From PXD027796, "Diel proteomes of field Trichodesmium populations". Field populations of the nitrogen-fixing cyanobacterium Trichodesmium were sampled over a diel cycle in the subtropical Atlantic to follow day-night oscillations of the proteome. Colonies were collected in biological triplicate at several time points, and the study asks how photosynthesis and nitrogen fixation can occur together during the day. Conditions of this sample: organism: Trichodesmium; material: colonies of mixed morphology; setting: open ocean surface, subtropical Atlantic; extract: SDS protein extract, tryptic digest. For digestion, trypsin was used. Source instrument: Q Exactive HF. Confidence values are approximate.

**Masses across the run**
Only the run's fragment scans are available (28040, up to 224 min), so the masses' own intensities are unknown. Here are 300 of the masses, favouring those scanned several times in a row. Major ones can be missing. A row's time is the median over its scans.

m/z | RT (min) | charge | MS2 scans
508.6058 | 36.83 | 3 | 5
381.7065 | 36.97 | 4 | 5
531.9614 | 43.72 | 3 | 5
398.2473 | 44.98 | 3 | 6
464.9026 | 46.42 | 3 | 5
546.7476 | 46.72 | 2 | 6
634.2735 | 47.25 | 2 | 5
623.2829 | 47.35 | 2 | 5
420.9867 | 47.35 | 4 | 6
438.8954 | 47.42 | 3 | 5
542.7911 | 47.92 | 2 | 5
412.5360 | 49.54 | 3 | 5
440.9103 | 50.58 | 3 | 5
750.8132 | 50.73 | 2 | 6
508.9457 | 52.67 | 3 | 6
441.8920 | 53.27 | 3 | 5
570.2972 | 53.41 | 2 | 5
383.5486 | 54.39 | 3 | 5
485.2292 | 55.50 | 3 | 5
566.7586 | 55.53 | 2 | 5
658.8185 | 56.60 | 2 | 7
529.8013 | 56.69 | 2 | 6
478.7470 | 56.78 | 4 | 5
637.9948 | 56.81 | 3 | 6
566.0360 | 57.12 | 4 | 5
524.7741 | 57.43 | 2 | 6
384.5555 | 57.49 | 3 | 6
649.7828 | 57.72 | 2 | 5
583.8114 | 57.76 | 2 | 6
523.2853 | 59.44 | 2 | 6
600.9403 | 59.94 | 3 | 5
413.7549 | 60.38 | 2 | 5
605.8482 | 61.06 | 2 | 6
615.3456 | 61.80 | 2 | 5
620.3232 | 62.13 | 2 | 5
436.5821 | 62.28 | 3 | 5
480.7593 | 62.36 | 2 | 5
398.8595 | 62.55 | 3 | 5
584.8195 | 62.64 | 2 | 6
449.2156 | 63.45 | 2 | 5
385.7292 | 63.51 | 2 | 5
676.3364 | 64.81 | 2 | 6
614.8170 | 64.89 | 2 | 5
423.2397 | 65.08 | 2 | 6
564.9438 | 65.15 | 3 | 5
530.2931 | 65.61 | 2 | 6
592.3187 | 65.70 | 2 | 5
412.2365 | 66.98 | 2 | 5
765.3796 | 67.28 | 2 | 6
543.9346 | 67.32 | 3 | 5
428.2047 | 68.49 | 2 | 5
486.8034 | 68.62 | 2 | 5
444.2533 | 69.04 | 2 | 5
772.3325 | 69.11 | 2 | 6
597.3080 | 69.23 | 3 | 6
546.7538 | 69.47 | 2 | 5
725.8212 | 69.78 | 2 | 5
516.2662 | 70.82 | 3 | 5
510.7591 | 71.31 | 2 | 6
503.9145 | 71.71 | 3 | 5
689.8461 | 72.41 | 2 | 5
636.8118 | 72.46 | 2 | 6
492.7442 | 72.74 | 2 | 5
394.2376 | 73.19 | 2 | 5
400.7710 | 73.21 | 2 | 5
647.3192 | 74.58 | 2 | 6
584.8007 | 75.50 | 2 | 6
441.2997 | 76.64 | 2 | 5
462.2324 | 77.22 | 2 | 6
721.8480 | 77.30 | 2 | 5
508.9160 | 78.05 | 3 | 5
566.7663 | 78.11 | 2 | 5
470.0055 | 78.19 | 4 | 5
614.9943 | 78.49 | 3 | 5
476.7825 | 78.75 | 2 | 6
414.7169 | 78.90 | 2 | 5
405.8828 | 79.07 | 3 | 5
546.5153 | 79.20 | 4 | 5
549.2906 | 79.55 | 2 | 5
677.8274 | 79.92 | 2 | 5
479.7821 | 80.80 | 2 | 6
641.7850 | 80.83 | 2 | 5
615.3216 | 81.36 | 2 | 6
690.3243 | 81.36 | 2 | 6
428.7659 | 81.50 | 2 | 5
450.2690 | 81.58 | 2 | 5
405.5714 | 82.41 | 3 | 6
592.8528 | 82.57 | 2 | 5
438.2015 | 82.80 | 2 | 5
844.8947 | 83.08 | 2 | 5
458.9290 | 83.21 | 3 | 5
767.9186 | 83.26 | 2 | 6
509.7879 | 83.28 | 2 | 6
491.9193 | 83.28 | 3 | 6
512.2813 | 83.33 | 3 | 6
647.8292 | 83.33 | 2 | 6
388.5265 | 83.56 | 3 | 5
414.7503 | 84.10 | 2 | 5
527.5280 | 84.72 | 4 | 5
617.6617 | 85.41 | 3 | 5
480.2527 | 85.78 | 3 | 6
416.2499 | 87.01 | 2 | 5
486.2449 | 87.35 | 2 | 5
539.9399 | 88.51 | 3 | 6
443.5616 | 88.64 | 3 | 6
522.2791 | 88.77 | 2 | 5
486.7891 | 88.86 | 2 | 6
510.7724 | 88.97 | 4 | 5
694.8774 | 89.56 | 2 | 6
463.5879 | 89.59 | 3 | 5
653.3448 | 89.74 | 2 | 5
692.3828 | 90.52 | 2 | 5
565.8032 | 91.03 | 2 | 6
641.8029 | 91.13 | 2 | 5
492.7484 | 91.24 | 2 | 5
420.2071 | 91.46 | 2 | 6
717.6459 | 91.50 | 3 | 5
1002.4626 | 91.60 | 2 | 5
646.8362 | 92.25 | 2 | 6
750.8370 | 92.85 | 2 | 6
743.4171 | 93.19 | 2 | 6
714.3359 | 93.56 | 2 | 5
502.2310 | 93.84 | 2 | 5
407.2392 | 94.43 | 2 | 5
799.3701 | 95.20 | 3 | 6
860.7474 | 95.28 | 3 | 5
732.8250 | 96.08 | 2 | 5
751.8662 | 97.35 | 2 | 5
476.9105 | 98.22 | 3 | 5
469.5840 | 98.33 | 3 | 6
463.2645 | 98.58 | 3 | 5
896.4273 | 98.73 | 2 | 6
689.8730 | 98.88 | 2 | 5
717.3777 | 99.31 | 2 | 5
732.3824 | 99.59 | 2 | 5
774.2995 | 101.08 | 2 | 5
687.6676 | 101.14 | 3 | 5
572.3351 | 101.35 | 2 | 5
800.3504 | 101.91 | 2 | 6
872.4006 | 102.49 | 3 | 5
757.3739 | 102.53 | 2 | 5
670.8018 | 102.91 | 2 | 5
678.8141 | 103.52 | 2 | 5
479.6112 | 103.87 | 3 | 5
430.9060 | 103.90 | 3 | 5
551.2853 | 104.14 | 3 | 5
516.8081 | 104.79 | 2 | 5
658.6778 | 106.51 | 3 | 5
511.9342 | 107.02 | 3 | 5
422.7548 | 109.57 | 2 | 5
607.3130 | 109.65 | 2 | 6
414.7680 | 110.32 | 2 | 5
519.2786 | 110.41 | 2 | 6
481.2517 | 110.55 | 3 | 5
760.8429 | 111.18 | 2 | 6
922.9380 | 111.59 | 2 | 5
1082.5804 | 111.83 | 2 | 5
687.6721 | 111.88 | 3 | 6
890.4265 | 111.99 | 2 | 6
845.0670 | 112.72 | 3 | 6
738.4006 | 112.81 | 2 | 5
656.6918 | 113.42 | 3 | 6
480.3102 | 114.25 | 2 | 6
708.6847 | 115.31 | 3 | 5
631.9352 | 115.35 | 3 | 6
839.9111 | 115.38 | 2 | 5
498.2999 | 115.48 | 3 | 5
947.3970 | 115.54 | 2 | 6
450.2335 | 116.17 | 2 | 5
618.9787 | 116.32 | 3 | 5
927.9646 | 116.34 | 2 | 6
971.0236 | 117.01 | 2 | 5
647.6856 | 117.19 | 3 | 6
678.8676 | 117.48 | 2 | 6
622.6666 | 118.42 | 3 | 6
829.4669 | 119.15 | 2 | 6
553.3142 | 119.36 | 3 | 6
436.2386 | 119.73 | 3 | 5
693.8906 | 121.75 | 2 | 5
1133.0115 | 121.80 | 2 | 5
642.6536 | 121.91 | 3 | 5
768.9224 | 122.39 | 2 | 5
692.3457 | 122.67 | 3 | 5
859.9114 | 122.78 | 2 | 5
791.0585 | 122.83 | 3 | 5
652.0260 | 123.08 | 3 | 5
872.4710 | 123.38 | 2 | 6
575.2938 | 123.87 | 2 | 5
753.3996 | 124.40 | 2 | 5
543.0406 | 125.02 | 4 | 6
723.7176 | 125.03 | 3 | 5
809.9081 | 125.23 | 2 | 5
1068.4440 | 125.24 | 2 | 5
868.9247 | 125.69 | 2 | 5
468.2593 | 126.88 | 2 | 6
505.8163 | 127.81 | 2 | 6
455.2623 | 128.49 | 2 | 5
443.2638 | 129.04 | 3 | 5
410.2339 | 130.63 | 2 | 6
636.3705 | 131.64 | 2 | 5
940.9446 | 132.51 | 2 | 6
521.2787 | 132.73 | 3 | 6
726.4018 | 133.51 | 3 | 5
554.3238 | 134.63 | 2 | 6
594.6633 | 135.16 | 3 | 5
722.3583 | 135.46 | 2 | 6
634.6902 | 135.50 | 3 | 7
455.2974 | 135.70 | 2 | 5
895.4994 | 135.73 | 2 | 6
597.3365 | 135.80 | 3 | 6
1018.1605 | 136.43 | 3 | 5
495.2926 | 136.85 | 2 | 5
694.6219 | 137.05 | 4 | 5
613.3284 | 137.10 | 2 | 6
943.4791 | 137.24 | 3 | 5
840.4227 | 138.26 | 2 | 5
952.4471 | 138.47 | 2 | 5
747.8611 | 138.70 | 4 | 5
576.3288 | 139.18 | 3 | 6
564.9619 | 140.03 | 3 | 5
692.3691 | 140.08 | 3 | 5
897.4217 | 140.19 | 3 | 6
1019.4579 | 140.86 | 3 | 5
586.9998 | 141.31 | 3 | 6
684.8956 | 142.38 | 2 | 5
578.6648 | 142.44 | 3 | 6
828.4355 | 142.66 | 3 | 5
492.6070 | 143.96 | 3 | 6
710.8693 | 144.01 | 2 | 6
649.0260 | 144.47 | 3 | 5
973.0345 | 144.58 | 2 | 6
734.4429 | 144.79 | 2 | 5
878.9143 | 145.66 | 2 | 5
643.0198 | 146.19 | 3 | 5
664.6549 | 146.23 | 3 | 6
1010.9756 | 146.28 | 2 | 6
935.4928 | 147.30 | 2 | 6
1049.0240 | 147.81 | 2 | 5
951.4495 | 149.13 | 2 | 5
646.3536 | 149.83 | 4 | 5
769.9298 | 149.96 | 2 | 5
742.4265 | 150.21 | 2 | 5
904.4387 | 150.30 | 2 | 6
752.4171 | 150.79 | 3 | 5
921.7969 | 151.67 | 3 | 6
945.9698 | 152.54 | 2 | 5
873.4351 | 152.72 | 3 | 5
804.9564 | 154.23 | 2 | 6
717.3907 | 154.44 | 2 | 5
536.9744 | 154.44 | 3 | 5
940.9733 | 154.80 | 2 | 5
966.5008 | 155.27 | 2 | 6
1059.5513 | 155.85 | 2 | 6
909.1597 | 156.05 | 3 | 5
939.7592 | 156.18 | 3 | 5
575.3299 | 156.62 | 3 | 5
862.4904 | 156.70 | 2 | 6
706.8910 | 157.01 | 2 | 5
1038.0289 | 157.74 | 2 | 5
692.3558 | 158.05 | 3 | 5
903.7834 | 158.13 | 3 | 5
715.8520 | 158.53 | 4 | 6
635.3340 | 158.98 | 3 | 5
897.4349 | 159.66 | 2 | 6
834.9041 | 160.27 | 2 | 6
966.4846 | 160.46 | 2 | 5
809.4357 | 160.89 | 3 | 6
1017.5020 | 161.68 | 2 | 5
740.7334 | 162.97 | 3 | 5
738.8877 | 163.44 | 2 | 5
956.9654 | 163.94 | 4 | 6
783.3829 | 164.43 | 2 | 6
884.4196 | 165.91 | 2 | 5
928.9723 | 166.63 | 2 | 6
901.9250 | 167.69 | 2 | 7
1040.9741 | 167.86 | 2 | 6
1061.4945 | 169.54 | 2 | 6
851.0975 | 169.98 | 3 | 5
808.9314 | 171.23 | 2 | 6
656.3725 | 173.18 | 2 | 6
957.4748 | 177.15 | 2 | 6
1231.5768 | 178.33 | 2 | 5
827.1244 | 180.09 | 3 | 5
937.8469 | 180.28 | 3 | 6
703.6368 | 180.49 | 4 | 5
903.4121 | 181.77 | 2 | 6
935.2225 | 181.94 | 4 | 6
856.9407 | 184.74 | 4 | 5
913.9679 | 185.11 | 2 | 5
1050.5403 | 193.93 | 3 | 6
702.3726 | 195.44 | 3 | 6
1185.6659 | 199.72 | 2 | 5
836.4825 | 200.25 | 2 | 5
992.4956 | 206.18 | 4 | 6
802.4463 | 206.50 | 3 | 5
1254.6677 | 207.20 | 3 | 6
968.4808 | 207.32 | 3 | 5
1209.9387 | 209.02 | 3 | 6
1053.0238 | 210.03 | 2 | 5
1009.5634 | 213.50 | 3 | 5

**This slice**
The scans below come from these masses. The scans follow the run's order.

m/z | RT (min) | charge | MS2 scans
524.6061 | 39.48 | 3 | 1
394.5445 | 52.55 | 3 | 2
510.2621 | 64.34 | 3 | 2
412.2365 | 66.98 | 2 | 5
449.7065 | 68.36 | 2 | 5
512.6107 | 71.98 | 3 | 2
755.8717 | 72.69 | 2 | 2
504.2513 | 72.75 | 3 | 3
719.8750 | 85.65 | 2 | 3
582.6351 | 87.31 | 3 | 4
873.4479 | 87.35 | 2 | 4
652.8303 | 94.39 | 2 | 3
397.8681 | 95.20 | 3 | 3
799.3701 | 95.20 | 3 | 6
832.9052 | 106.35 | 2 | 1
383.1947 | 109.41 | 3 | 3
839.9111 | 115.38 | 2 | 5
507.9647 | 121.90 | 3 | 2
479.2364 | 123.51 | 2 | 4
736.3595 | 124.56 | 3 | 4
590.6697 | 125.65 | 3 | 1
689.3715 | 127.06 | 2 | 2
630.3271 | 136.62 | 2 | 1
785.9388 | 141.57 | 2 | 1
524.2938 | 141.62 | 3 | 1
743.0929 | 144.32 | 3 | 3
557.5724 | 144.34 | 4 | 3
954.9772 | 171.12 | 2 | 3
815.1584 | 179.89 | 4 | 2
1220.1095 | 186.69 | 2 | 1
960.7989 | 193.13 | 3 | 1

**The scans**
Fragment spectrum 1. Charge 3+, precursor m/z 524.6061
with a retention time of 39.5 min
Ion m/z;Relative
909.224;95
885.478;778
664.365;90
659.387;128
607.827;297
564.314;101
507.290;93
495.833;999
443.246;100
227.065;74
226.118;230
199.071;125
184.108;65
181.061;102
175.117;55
Interpreted peaks: 659.39 is y5, 885.48 is y7, 443.25 is y7^2+, 507.29 is y8^2+, 564.31 is y9^2+, 607.83 is y10^2+, 664.37 is y11^2+, 227.07 is b2-H2O
Possible peptides:
1. EDLSNKPENIREK [99%]

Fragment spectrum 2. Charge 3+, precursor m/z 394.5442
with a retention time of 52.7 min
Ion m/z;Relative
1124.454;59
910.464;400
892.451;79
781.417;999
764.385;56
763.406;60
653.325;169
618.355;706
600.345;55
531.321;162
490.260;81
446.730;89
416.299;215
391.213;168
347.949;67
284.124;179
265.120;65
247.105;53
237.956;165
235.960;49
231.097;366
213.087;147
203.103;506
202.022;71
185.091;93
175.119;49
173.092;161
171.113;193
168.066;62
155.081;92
Interpreted peaks: 416.30 is y3, 531.32 is y4, 618.36 is y5, 781.42 is y6, 391.21 is y6^2+, 910.46 is y7, 171.11 is b2, 600.35 is y5-H2O, 763.41 is y6-H2O, 764.39 is y6-NH3, 892.45 is y7-H2O, 446.73 is y7-H2O^2+, 155.08 is int AT-H2O, 173.09 is int AT, 203.10 is int TE-CO, 213.09 is int TE-H2O, 231.10 is int TE
Possible peptides:
1. VATEYSDRLK [99%]

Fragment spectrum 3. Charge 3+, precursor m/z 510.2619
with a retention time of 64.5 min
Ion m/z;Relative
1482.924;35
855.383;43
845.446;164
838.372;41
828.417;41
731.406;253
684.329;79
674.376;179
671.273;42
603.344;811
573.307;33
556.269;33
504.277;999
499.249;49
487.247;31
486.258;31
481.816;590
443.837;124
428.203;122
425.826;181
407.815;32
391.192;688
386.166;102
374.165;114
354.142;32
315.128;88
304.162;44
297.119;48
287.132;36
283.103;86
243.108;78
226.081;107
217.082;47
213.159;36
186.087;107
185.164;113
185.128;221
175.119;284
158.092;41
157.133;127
Interpreted peaks: 175.12 is y1, 304.16 is y2, 391.19 is y3, 504.28 is y4, 603.34 is y5, 674.38 is y6, 731.41 is y7, 845.45 is y8, 185.13 is b2, 499.25 is b5, 556.27 is b6, 684.33 is b7, 855.38 is b9, 158.09 is y1-NH3, 287.13 is y2-NH3, 374.17 is y3-NH3, 487.25 is y4-NH3, 828.42 is y8-NH3, 838.37 is b9-NH3, 157.13 is a2, 185.16 is int VI-CO, 186.09 is int NA, 213.16 is int VI, 217.08 is int SE, 243.11 is int QN, 297.12 is int AEN-H2O, 315.13 is int AEN, 386.17 is int AENA
Possible peptides:
1. IAENAGQNGAVISER [99%]

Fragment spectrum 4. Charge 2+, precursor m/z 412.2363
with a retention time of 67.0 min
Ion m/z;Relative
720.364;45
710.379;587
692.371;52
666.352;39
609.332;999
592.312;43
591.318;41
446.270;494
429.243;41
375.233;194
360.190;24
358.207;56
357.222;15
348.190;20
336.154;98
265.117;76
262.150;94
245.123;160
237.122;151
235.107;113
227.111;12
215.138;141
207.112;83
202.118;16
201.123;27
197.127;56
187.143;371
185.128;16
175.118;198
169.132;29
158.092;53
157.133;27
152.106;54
Interpreted peaks: 175.12 is y1, 262.15 is y2, 375.23 is y3, 446.27 is y4, 609.33 is y5, 710.38 is y6, 215.14 is b2, 158.09 is y1-NH3, 245.12 is y2-NH3, 357.22 is y3-H2O, 358.21 is y3-NH3, 429.24 is y4-NH3, 591.32 is y5-H2O, 692.37 is y6-H2O, 197.13 is b2-H2O, 360.19 is b3-H2O, 187.14 is a2, 157.13 is int AI-CO, 185.13 is int AI, 201.12 is int IS, 207.11 is int YA-CO, 235.11 is int YA, 237.12 is int TY-CO, 265.12 is int TY, 336.15 is int TYA, 348.19 is int YAI
Possible peptides:
1. LTYAISR [98%]

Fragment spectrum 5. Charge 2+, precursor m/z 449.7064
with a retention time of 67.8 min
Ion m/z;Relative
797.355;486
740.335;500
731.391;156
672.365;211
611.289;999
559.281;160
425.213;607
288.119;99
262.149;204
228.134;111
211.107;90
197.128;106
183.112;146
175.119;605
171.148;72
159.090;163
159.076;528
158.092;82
Interpreted peaks: 175.12 is y1, 262.15 is y2, 425.21 is y3, 611.29 is y4, 740.34 is y5, 797.36 is y6, 159.08 is b2, 288.12 is b3, 158.09 is y1-NH3, 159.09 is immonium W
Possible peptides:
1. TGEWYSR [99%]

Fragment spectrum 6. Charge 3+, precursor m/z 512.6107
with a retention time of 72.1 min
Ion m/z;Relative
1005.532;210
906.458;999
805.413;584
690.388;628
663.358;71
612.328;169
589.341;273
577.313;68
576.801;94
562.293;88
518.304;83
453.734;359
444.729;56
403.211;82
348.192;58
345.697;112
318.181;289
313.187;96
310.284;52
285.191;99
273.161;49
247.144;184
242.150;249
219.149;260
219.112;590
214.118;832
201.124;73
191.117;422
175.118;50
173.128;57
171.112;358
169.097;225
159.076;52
Interpreted peaks: 518.30 is y4, 589.34 is y5, 690.39 is y6, 345.70 is y6^2+, 805.41 is y7, 403.21 is y7^2+, 906.46 is y8, 453.73 is y8^2+, 1005.53 is y9, 576.80 is y10^2+, 214.12 is b3, 313.19 is b4, 444.73 is y8-H2O^2+, 285.19 is a4, 159.08 is int AS, 171.11 is int AV, 173.13 is int VT-CO, 191.12 is int AF-CO, 201.12 is int VT, 219.11 is int AF, 219.15 is int FV-CO, 242.15 is int AAV, 247.14 is int FV, 318.18 is int VAF, 348.19 is int FVT
Possible peptides:
1. AAAVAFVTN[+0.9840]TASQRK [99%]

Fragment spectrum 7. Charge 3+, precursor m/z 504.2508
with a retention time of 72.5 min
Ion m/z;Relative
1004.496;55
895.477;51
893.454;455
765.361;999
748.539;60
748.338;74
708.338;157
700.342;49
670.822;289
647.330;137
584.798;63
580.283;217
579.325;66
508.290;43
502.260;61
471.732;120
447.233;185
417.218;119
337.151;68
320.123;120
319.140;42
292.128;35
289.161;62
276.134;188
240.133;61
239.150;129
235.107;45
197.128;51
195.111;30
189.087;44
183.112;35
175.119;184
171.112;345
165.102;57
Interpreted peaks: 175.12 is y1, 289.16 is y2, 417.22 is y3, 580.28 is y4, 708.34 is y5, 765.36 is y6, 893.45 is y7, 447.23 is y7^2+, 584.80 is y9^2+, 670.82 is y11^2+, 171.11 is b2, 748.34 is y6-NH3, 1004.50 is y8-NH3, 276.13 is int FQ, 292.13 is int QY, 320.12 is int GDF
Possible peptides:
1. GLGDFQKGQYQNR [99%]

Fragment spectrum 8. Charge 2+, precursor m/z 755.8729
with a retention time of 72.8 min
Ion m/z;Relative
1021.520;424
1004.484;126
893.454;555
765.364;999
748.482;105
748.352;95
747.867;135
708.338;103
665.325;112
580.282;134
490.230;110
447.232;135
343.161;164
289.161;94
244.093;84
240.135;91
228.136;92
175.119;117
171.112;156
The same neutral mass as scan 7, at another charge and at about the same time. Shared peaks include that scan's b2, y1, y2, y4, y5, y6, y7 and y7^2+.
Interpreted peaks: 175.12 is y1, 289.16 is y2, 580.28 is y4, 708.34 is y5, 765.36 is y6, 893.45 is y7, 447.23 is y7^2+, 1021.52 is y8, 171.11 is b2, 228.14 is b3, 343.16 is b4, 490.23 is b5, 1004.48 is y8-NH3
Possible peptides:
1. GLGDFQKGQYQNR [99%]

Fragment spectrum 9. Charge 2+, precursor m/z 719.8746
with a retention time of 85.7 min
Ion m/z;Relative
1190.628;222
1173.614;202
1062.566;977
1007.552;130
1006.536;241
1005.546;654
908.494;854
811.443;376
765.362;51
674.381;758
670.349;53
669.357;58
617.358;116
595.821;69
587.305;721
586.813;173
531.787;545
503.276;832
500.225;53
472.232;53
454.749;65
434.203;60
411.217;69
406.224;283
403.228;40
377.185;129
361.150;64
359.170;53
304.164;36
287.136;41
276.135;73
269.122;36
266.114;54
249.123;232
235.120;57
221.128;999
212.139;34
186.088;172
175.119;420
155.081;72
Interpreted peaks: 175.12 is y1, 304.16 is y2, 403.23 is y3, 617.36 is y5, 674.38 is y6, 811.44 is y7, 406.22 is y7^2+, 908.49 is y8, 454.75 is y8^2+, 1005.55 is y9, 503.28 is y9^2+, 1062.57 is y10, 531.79 is y10^2+, 1190.63 is y11, 595.82 is y11^2+, 669.36 is y12^2+, 249.12 is b2, 377.19 is b3, 434.20 is b4, 765.36 is b7, 287.14 is y2-NH3, 586.81 is y11-H2O^2+, 587.31 is y11-NH3^2+, 359.17 is b3-H2O, 221.13 is a2, 155.08 is int GP, 186.09 is int QG, 235.12 is int PH, 276.14 is int FQ
Possible peptides:
1. TFQGPPHGITVER [99%]

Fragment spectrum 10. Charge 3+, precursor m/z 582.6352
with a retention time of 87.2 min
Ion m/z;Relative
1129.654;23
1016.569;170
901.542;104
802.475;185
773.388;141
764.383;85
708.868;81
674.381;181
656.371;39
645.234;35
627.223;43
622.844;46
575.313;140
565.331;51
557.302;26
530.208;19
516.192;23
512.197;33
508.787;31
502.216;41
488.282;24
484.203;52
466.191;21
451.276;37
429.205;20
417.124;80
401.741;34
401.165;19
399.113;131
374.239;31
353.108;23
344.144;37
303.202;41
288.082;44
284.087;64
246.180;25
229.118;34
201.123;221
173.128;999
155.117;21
Interpreted peaks: 246.18 is y2, 303.20 is y3, 374.24 is y4, 488.28 is y5, 575.31 is y6, 674.38 is y7, 802.48 is y8, 401.74 is y8^2+, 901.54 is y9, 451.28 is y9^2+, 1016.57 is y10, 508.79 is y10^2+, 1129.65 is y11, 565.33 is y11^2+, 622.84 is y12^2+, 708.87 is y14^2+, 773.39 is y15^2+, 201.12 is b2, 502.22 is b5, 557.30 is y6-H2O, 656.37 is y7-H2O, 764.38 is y15-H2O^2+, 484.20 is b5-H2O, 173.13 is a2, 229.12 is int VE, 288.08 is int GDD, 344.14 is int DDI, 401.17 is int VEGD, 417.12 is int EGDD
Possible peptides:
1. TVEGDDIDVKVSNAGVK [99%]

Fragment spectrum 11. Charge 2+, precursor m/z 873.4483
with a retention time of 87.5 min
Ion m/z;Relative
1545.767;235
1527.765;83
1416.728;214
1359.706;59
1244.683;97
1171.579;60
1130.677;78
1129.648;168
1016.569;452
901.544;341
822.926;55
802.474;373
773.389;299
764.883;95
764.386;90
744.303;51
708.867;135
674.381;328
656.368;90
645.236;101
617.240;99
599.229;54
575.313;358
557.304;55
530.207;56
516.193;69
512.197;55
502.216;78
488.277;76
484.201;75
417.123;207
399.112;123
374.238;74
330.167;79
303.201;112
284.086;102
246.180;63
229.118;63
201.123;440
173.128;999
The same neutral mass as scan 10, at another charge and at about the same time. Shared peaks include scan 10's y6, y7, y8, y9, y10, y11, y14^2+ and y15^2+.
Interpreted peaks: 246.18 is y2, 303.20 is y3, 374.24 is y4, 488.28 is y5, 575.31 is y6, 674.38 is y7, 802.47 is y8, 901.54 is y9, 1016.57 is y10, 1129.65 is y11, 1244.68 is y12, 1359.71 is y13, 1416.73 is y14, 708.87 is y14^2+, 1545.77 is y15, 773.39 is y15^2+, 822.93 is y16^2+, 201.12 is b2, 330.17 is b3, 502.22 is b5, 617.24 is b6, 1171.58 is b11, 557.30 is y6-H2O, 656.37 is y7-H2O, 1527.77 is y15-H2O, 764.39 is y15-H2O^2+, 484.20 is b5-H2O, 599.23 is b6-H2O, 173.13 is a2, 229.12 is int VE, 417.12 is int EGDD, 764.88 is y15-H2O^2+ iso1
Possible peptides:
1. TVEGDDIDVKVSNAGVK [99%]

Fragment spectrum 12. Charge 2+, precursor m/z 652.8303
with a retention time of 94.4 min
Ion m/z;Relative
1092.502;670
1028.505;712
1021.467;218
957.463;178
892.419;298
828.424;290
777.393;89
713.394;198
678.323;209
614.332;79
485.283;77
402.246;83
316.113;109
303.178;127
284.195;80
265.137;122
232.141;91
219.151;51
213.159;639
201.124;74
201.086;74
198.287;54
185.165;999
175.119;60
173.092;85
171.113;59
Interpreted peaks: no assignments
Possible peptides: no confident match

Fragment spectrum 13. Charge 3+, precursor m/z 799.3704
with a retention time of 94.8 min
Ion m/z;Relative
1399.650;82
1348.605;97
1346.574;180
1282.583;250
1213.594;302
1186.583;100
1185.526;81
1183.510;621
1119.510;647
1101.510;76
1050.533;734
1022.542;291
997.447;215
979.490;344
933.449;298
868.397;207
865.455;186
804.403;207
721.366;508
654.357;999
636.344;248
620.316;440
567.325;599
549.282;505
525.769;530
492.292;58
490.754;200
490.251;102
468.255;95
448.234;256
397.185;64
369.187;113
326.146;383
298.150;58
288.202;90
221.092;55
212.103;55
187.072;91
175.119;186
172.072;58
Interpreted peaks: 175.12 is y1, 288.20 is y2, 448.23 is y3, 549.28 is y4, 620.32 is y5, 721.37 is y6, 868.40 is y7, 997.45 is y8, 1183.51 is y10, 1346.57 is y11, 369.19 is b3, 468.26 is b4, 567.33 is b5, 654.36 is b6, 865.46 is b9, 979.49 is b10, 490.25 is b10^2+, 1050.53 is b11, 525.77 is b11^2+, 1213.59 is b12, 1399.65 is b14, 804.40 is y7-CH4SO, 933.45 is y8-CH4SO, 1119.51 is y10-CH4SO, 636.34 is b6-H2O, 1022.54 is a11, 172.07 is int GN, 187.07 is int GE, 212.10 is int PGG, 221.09 is int YG, 326.15 is int PGGN, 397.19 is int PGGNA
Possible peptides:
1. RPDVVSPGGNAYGEEM[+15.9949]TATC[+57.0215]LR [99%]

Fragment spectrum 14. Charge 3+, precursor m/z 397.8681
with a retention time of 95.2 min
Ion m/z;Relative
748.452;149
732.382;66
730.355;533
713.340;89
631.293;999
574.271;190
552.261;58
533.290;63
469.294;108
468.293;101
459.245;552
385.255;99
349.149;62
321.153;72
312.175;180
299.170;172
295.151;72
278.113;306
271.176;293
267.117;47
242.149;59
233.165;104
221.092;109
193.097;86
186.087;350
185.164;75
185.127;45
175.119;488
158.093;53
Interpreted peaks: 175.12 is y1, 312.18 is y2, 459.25 is y3, 574.27 is y4, 631.29 is y5, 730.36 is y6, 221.09 is b2, 278.11 is b3, 349.15 is b4, 158.09 is y1-NH3, 295.15 is y2-NH3, 713.34 is y6-NH3, 193.10 is a2, 321.15 is a4, 185.13 is int AL, 186.09 is int GGA, 242.15 is int GAL, 299.17 is int GGAL
Possible peptides:
1. YGGALVGDFHR [99%]

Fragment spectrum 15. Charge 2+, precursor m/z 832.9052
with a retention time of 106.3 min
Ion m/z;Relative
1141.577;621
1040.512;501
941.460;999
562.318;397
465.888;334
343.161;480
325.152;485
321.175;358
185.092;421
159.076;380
Interpreted peaks: 321.18 is y3, 562.32 is y5, 941.46 is y8, 1040.51 is y9, 1141.58 is y10, 159.08 is b2, 343.16 is b4-H2O
Possible peptides:
1. SATTYTVSYEQLSSK [90%]

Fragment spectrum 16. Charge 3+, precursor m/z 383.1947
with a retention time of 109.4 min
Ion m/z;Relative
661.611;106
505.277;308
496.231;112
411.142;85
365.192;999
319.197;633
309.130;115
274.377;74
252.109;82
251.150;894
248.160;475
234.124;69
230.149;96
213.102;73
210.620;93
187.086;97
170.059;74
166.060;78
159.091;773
Interpreted peaks: 248.16 is y2, 319.20 is y3, 505.28 is y4, 251.15 is b2, 365.19 is b3, 496.23 is b4, 230.15 is y2-H2O, 252.11 is int HN, 159.09 is immonium W
Possible peptides:
1. IHNMFWATK [99%]

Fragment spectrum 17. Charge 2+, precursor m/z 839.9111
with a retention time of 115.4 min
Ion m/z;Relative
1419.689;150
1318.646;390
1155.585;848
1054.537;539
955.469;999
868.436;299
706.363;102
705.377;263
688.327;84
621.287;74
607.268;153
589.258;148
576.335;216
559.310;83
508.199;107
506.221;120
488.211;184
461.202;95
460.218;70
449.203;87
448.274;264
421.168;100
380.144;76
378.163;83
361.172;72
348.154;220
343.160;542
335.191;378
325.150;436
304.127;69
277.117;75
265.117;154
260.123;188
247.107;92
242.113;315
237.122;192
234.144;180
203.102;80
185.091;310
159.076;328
Interpreted peaks: no assignments
Possible peptides: unassigned

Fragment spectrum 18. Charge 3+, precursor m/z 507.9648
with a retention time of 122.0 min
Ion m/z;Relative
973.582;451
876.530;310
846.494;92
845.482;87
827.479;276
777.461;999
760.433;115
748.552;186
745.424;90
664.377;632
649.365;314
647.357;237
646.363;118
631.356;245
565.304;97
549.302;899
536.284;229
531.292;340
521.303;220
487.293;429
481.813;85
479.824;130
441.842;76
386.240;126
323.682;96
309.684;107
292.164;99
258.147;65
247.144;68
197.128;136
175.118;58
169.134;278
Interpreted peaks: 565.30 is y4, 664.38 is y5, 777.46 is y6, 876.53 is y7, 973.58 is y8, 487.29 is y8^2+, 258.15 is b3, 386.24 is b4, 549.30 is b5, 323.68 is b6^2+, 745.42 is b7, 647.36 is y5-NH3, 760.43 is y6-NH3, 531.29 is b5-H2O, 169.13 is int PV-CO, 197.13 is int PV, 292.16 is int KY
Possible peptides:
1. SGIKYPVIVRFDK [99%]

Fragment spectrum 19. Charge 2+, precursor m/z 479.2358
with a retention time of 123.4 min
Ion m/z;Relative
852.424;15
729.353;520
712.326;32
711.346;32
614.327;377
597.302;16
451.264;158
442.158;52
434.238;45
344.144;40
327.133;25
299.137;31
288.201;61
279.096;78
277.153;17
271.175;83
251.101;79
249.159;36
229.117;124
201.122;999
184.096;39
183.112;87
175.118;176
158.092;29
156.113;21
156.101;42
Interpreted peaks: 175.12 is y1, 288.20 is y2, 451.26 is y3, 614.33 is y4, 729.35 is y5, 229.12 is b2, 344.14 is b3, 158.09 is y1-NH3, 271.18 is y2-NH3, 434.24 is y3-NH3, 597.30 is y4-NH3, 711.35 is y5-H2O, 712.33 is y5-NH3, 201.12 is a2, 249.16 is int YL-CO, 251.10 is int DY-CO, 277.15 is int YL, 279.10 is int DY, 299.14 is int YY-CO, 327.13 is int YY, 442.16 is int DYY
Possible peptides:
1. DLDYYLR [95%]

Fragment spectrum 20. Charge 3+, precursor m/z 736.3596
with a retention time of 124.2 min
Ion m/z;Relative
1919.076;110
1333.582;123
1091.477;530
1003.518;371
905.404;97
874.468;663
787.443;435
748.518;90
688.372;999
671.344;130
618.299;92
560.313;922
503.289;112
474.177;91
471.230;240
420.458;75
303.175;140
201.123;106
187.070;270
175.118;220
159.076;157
Interpreted peaks: 175.12 is y1, 303.18 is y2, 503.29 is y4, 560.31 is y5, 688.37 is y6, 787.44 is y7, 874.47 is y8, 1003.52 is y9, 187.07 is b2, 471.23 is b5, 618.30 is b6, 1091.48 is b11, 1333.58 is b13, 671.34 is y6-NH3, 159.08 is a2, 201.12 is int SI
Possible peptides:
1. DAAGRFPSSSDLESVQGSIQR [99%]

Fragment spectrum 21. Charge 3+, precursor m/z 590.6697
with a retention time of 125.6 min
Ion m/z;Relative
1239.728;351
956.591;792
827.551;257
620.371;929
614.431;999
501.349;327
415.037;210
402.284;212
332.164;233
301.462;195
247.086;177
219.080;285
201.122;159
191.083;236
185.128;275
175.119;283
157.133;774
Interpreted peaks: 175.12 is y1, 402.28 is y3, 501.35 is y4, 614.43 is y5, 827.55 is y7, 956.59 is y8, 1239.73 is y11, 620.37 is y11^2+, 185.13 is b2, 332.16 is b3, 157.13 is a2, 191.08 is int M[+15.9949]A-CO, 219.08 is int M[+15.9949]A
Possible peptides:
1. ALM[+15.9949]AGAPSVENVLVVKR [99%]

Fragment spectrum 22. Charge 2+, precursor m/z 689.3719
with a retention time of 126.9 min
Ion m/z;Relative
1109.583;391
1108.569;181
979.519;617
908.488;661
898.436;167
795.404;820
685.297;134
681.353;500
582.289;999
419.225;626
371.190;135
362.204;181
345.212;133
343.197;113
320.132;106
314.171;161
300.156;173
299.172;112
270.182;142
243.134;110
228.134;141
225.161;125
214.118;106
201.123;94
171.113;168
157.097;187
Interpreted peaks: 362.20 is y4, 419.23 is y5, 582.29 is y6, 681.35 is y7, 795.40 is y8, 908.49 is y9, 979.52 is y10, 1108.57 is y11, 157.10 is b2, 270.18 is b3, 201.12 is y2-NH3, 171.11 is int GI, 214.12 is int NV, 228.13 is int LN, 243.13 is int IE, 299.17 is int ALN, 300.16 is int GIE, 314.17 is int IEA, 371.19 is int GIEA
Possible peptides:
1. VGIEALNVYGGSAK [99%]

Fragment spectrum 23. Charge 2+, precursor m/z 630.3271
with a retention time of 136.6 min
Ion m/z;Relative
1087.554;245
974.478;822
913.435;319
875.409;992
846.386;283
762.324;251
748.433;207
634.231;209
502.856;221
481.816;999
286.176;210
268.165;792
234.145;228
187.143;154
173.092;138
Interpreted peaks: 234.15 is y2, 762.32 is y6, 875.41 is y7, 974.48 is y8, 1087.55 is y9, 173.09 is b2, 286.18 is b3, 913.44 is b8, 268.17 is b3-H2O
Possible peptides:
1. ATLVIYDDLSK, carrying a sodium ion in place of a proton (+21.982 Da) at an undetermined site [90%]

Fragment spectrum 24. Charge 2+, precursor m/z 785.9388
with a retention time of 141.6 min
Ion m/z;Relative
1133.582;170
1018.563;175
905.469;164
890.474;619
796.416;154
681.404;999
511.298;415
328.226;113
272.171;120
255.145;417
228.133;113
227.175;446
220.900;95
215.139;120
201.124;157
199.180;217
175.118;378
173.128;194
Interpreted peaks: 175.12 is y1, 272.17 is y2, 511.30 is y5, 681.40 is y7, 201.12 is b2, 890.47 is b8, 255.15 is y2-NH3, 173.13 is a2
Possible peptides:
1. SLGTFRLDGIPAAPR [90%]

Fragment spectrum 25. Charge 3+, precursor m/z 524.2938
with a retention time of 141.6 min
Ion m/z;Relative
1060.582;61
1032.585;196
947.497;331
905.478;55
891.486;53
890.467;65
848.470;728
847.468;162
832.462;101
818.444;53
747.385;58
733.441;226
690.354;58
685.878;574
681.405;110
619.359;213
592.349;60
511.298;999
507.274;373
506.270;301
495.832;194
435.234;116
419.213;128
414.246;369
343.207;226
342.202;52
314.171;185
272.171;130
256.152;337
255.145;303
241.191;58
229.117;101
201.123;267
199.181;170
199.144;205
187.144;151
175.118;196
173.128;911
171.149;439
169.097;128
The same neutral mass as scan 24, at another charge and at about the same time. Shared peaks include scan 24's b2, b8, y1, y2, y5 and y7.
Interpreted peaks: 175.12 is y1, 272.17 is y2, 343.21 is y3, 414.25 is y4, 511.30 is y5, 256.15 is y5^2+, 681.41 is y7, 685.88 is y13^2+, 201.12 is b2, 890.47 is b8, 947.50 is b9, 1060.58 is b10, 255.15 is y2-NH3, 173.13 is a2, 1032.59 is a10, 169.10 is int PA, 229.12 is int LD
Possible peptides:
1. SLGTFRLDGIPAAPR [99%]
Looks chimeric with: VVDLLAPYR (2+, m/z 523.31): 199.14 is b2, 314.17 is b3, 435.23 is y3, 506.27 is y4, 619.36 is y5, 847.47 is y7

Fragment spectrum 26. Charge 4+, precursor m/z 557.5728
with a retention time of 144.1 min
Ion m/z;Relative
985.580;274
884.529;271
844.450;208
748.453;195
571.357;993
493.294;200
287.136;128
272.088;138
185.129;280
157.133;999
Interpreted peaks: 571.36 is y5, 884.53 is y8, 985.58 is y9, 493.29 is y9^2+, 185.13 is b2, 844.45 is b8, 157.13 is a2, 287.14 is int TGQ
Possible peptides:
1. ALDSSIKEIATITGQKPVVTR [90%]

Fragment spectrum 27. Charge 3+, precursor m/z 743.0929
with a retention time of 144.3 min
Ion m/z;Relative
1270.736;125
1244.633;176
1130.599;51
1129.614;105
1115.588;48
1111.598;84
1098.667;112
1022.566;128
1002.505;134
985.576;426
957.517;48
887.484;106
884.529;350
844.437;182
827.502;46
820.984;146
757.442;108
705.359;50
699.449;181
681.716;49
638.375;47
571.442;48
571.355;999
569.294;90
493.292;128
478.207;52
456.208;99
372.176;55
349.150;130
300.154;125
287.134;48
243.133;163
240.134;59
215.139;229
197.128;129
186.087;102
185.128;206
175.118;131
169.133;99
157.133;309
The same neutral mass as scan 26, in a different charge state and at about the same time. Recurring here: that scan's b2, b8, y5, y8, y9 and y9^2+.
Interpreted peaks: 175.12 is y1, 571.36 is y5, 699.45 is y6, 827.50 is y7, 884.53 is y8, 985.58 is y9, 493.29 is y9^2+, 1098.67 is y10, 1270.74 is y12, 820.98 is y15^2+, 681.72 is y19^3+, 185.13 is b2, 300.15 is b3, 844.44 is b8, 957.52 is b9, 1129.61 is b11, 456.21 is b5-H2O, 569.29 is b6-H2O, 1111.60 is b11-H2O, 157.13 is a2, 169.13 is int PV-CO, 186.09 is int GQ, 197.13 is int PV, 215.14 is int TI, 243.13 is int EI, 287.13 is int TGQ
Possible peptides:
1. ALDSSIKEIATITGQKPVVTR [99%]

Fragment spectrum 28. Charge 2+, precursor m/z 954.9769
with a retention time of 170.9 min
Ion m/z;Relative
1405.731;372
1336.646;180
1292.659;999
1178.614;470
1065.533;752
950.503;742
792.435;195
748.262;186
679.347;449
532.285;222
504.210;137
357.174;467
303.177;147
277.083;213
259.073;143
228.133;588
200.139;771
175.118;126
Interpreted peaks: no assignments
Possible peptides: unknown

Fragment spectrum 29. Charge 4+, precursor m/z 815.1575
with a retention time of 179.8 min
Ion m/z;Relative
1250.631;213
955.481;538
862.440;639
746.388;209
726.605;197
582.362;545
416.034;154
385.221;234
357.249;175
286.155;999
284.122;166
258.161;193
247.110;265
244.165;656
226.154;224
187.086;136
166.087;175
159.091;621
Interpreted peaks: 244.17 is y2, 357.25 is y3, 582.36 is y5, 862.44 is y15^2+, 955.48 is y16^2+, 1250.63 is y22^2+, 286.16 is b2, 385.22 is b3, 226.15 is y2-H2O, 258.16 is a2, 247.11 is int VM[+15.9949], 284.12 is int PEG, 159.09 is immonium W
Possible peptides:
1. VWVM[+15.9949]PEGYGSLLWTEANHGKEFQPQLPK [90%]

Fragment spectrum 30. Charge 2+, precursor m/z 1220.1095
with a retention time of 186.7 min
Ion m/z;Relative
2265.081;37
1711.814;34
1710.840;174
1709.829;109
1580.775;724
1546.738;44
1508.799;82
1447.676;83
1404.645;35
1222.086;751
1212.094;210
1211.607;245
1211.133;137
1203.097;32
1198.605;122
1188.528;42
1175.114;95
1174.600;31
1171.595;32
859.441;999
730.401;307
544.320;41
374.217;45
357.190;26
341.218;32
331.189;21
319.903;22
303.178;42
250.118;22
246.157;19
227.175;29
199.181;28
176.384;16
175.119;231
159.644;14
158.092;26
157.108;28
Interpreted peaks: 175.12 is y1, 246.16 is y2, 303.18 is y3, 374.22 is y4, 544.32 is y6, 730.40 is y7, 859.44 is y8, 227.18 is b2, 341.22 is b3, 1580.78 is b15, 1709.83 is b16, 2265.08 is b22, 157.11 is y1-H2O, 158.09 is y1-NH3, 357.19 is y4-NH3, 1546.74 is y16-NH3, 199.18 is a2, 1211.61 is prec-NH3^2+, 1710.84 is b16 iso1
Possible peptides:
1. LINYC[+57.0215]LVVGGTGPVDEWGIAGAR and a sodium ion in place of a proton (+21.982 Da), position not fixed by the fragments [40%]
2. other [60%]

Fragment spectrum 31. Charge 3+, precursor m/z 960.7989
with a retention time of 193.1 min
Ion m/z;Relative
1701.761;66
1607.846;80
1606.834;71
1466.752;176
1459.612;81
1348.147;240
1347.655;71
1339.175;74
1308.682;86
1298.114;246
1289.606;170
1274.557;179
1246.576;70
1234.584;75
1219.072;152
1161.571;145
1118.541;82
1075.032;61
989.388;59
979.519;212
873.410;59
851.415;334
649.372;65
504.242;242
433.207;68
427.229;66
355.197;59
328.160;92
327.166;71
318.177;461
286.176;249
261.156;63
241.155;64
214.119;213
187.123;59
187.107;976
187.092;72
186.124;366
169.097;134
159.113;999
Interpreted peaks: no assignments
Possible peptides: not identified

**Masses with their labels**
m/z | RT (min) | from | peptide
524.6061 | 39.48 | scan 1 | EDLSNKPENIREK
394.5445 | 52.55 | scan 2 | VATEYSDRLK
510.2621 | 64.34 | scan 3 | IAENAGQNGAVISER
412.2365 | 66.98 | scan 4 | LTYAISR
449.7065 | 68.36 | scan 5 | TGEWYSR
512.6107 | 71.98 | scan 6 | AAAVAFVTN[+0.9840]TASQRK
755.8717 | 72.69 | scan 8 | GLGDFQKGQYQNR
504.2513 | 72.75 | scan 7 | GLGDFQKGQYQNR
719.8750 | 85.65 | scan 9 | TFQGPPHGITVER
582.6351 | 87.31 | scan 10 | TVEGDDIDVKVSNAGVK
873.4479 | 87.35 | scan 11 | TVEGDDIDVKVSNAGVK
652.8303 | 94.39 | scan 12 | unknown
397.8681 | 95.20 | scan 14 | YGGALVGDFHR
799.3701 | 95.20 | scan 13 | RPDVVSPGGNAYGEEM[+15.9949]TATC[+57.0215]LR
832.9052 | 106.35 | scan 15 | SATTYTVSYEQLSSK
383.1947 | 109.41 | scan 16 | IHNMFWATK
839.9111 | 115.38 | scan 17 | unknown
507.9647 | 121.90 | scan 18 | SGIKYPVIVRFDK
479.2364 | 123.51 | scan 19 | DLDYYLR
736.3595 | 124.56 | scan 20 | DAAGRFPSSSDLESVQGSIQR
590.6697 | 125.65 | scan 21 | ALM[+15.9949]AGAPSVENVLVVKR
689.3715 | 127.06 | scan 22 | VGIEALNVYGGSAK
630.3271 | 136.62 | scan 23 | ATLVIYDDLSK plus a sodium ion in place of a proton (+21.982 Da), site not determined
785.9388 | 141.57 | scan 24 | SLGTFRLDGIPAAPR
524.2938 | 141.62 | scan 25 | SLGTFRLDGIPAAPR
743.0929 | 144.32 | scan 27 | ALDSSIKEIATITGQKPVVTR
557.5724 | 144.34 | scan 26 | ALDSSIKEIATITGQKPVVTR
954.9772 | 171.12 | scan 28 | unknown
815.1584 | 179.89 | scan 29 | VWVM[+15.9949]PEGYGSLLWTEANHGKEFQPQLPK
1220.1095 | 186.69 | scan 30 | LINYC[+57.0215]LVVGGTGPVDEWGIAGAR and a sodium ion in place of a proton (+21.982 Da), position not fixed by the fragments (only a guess)
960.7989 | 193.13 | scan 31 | unknown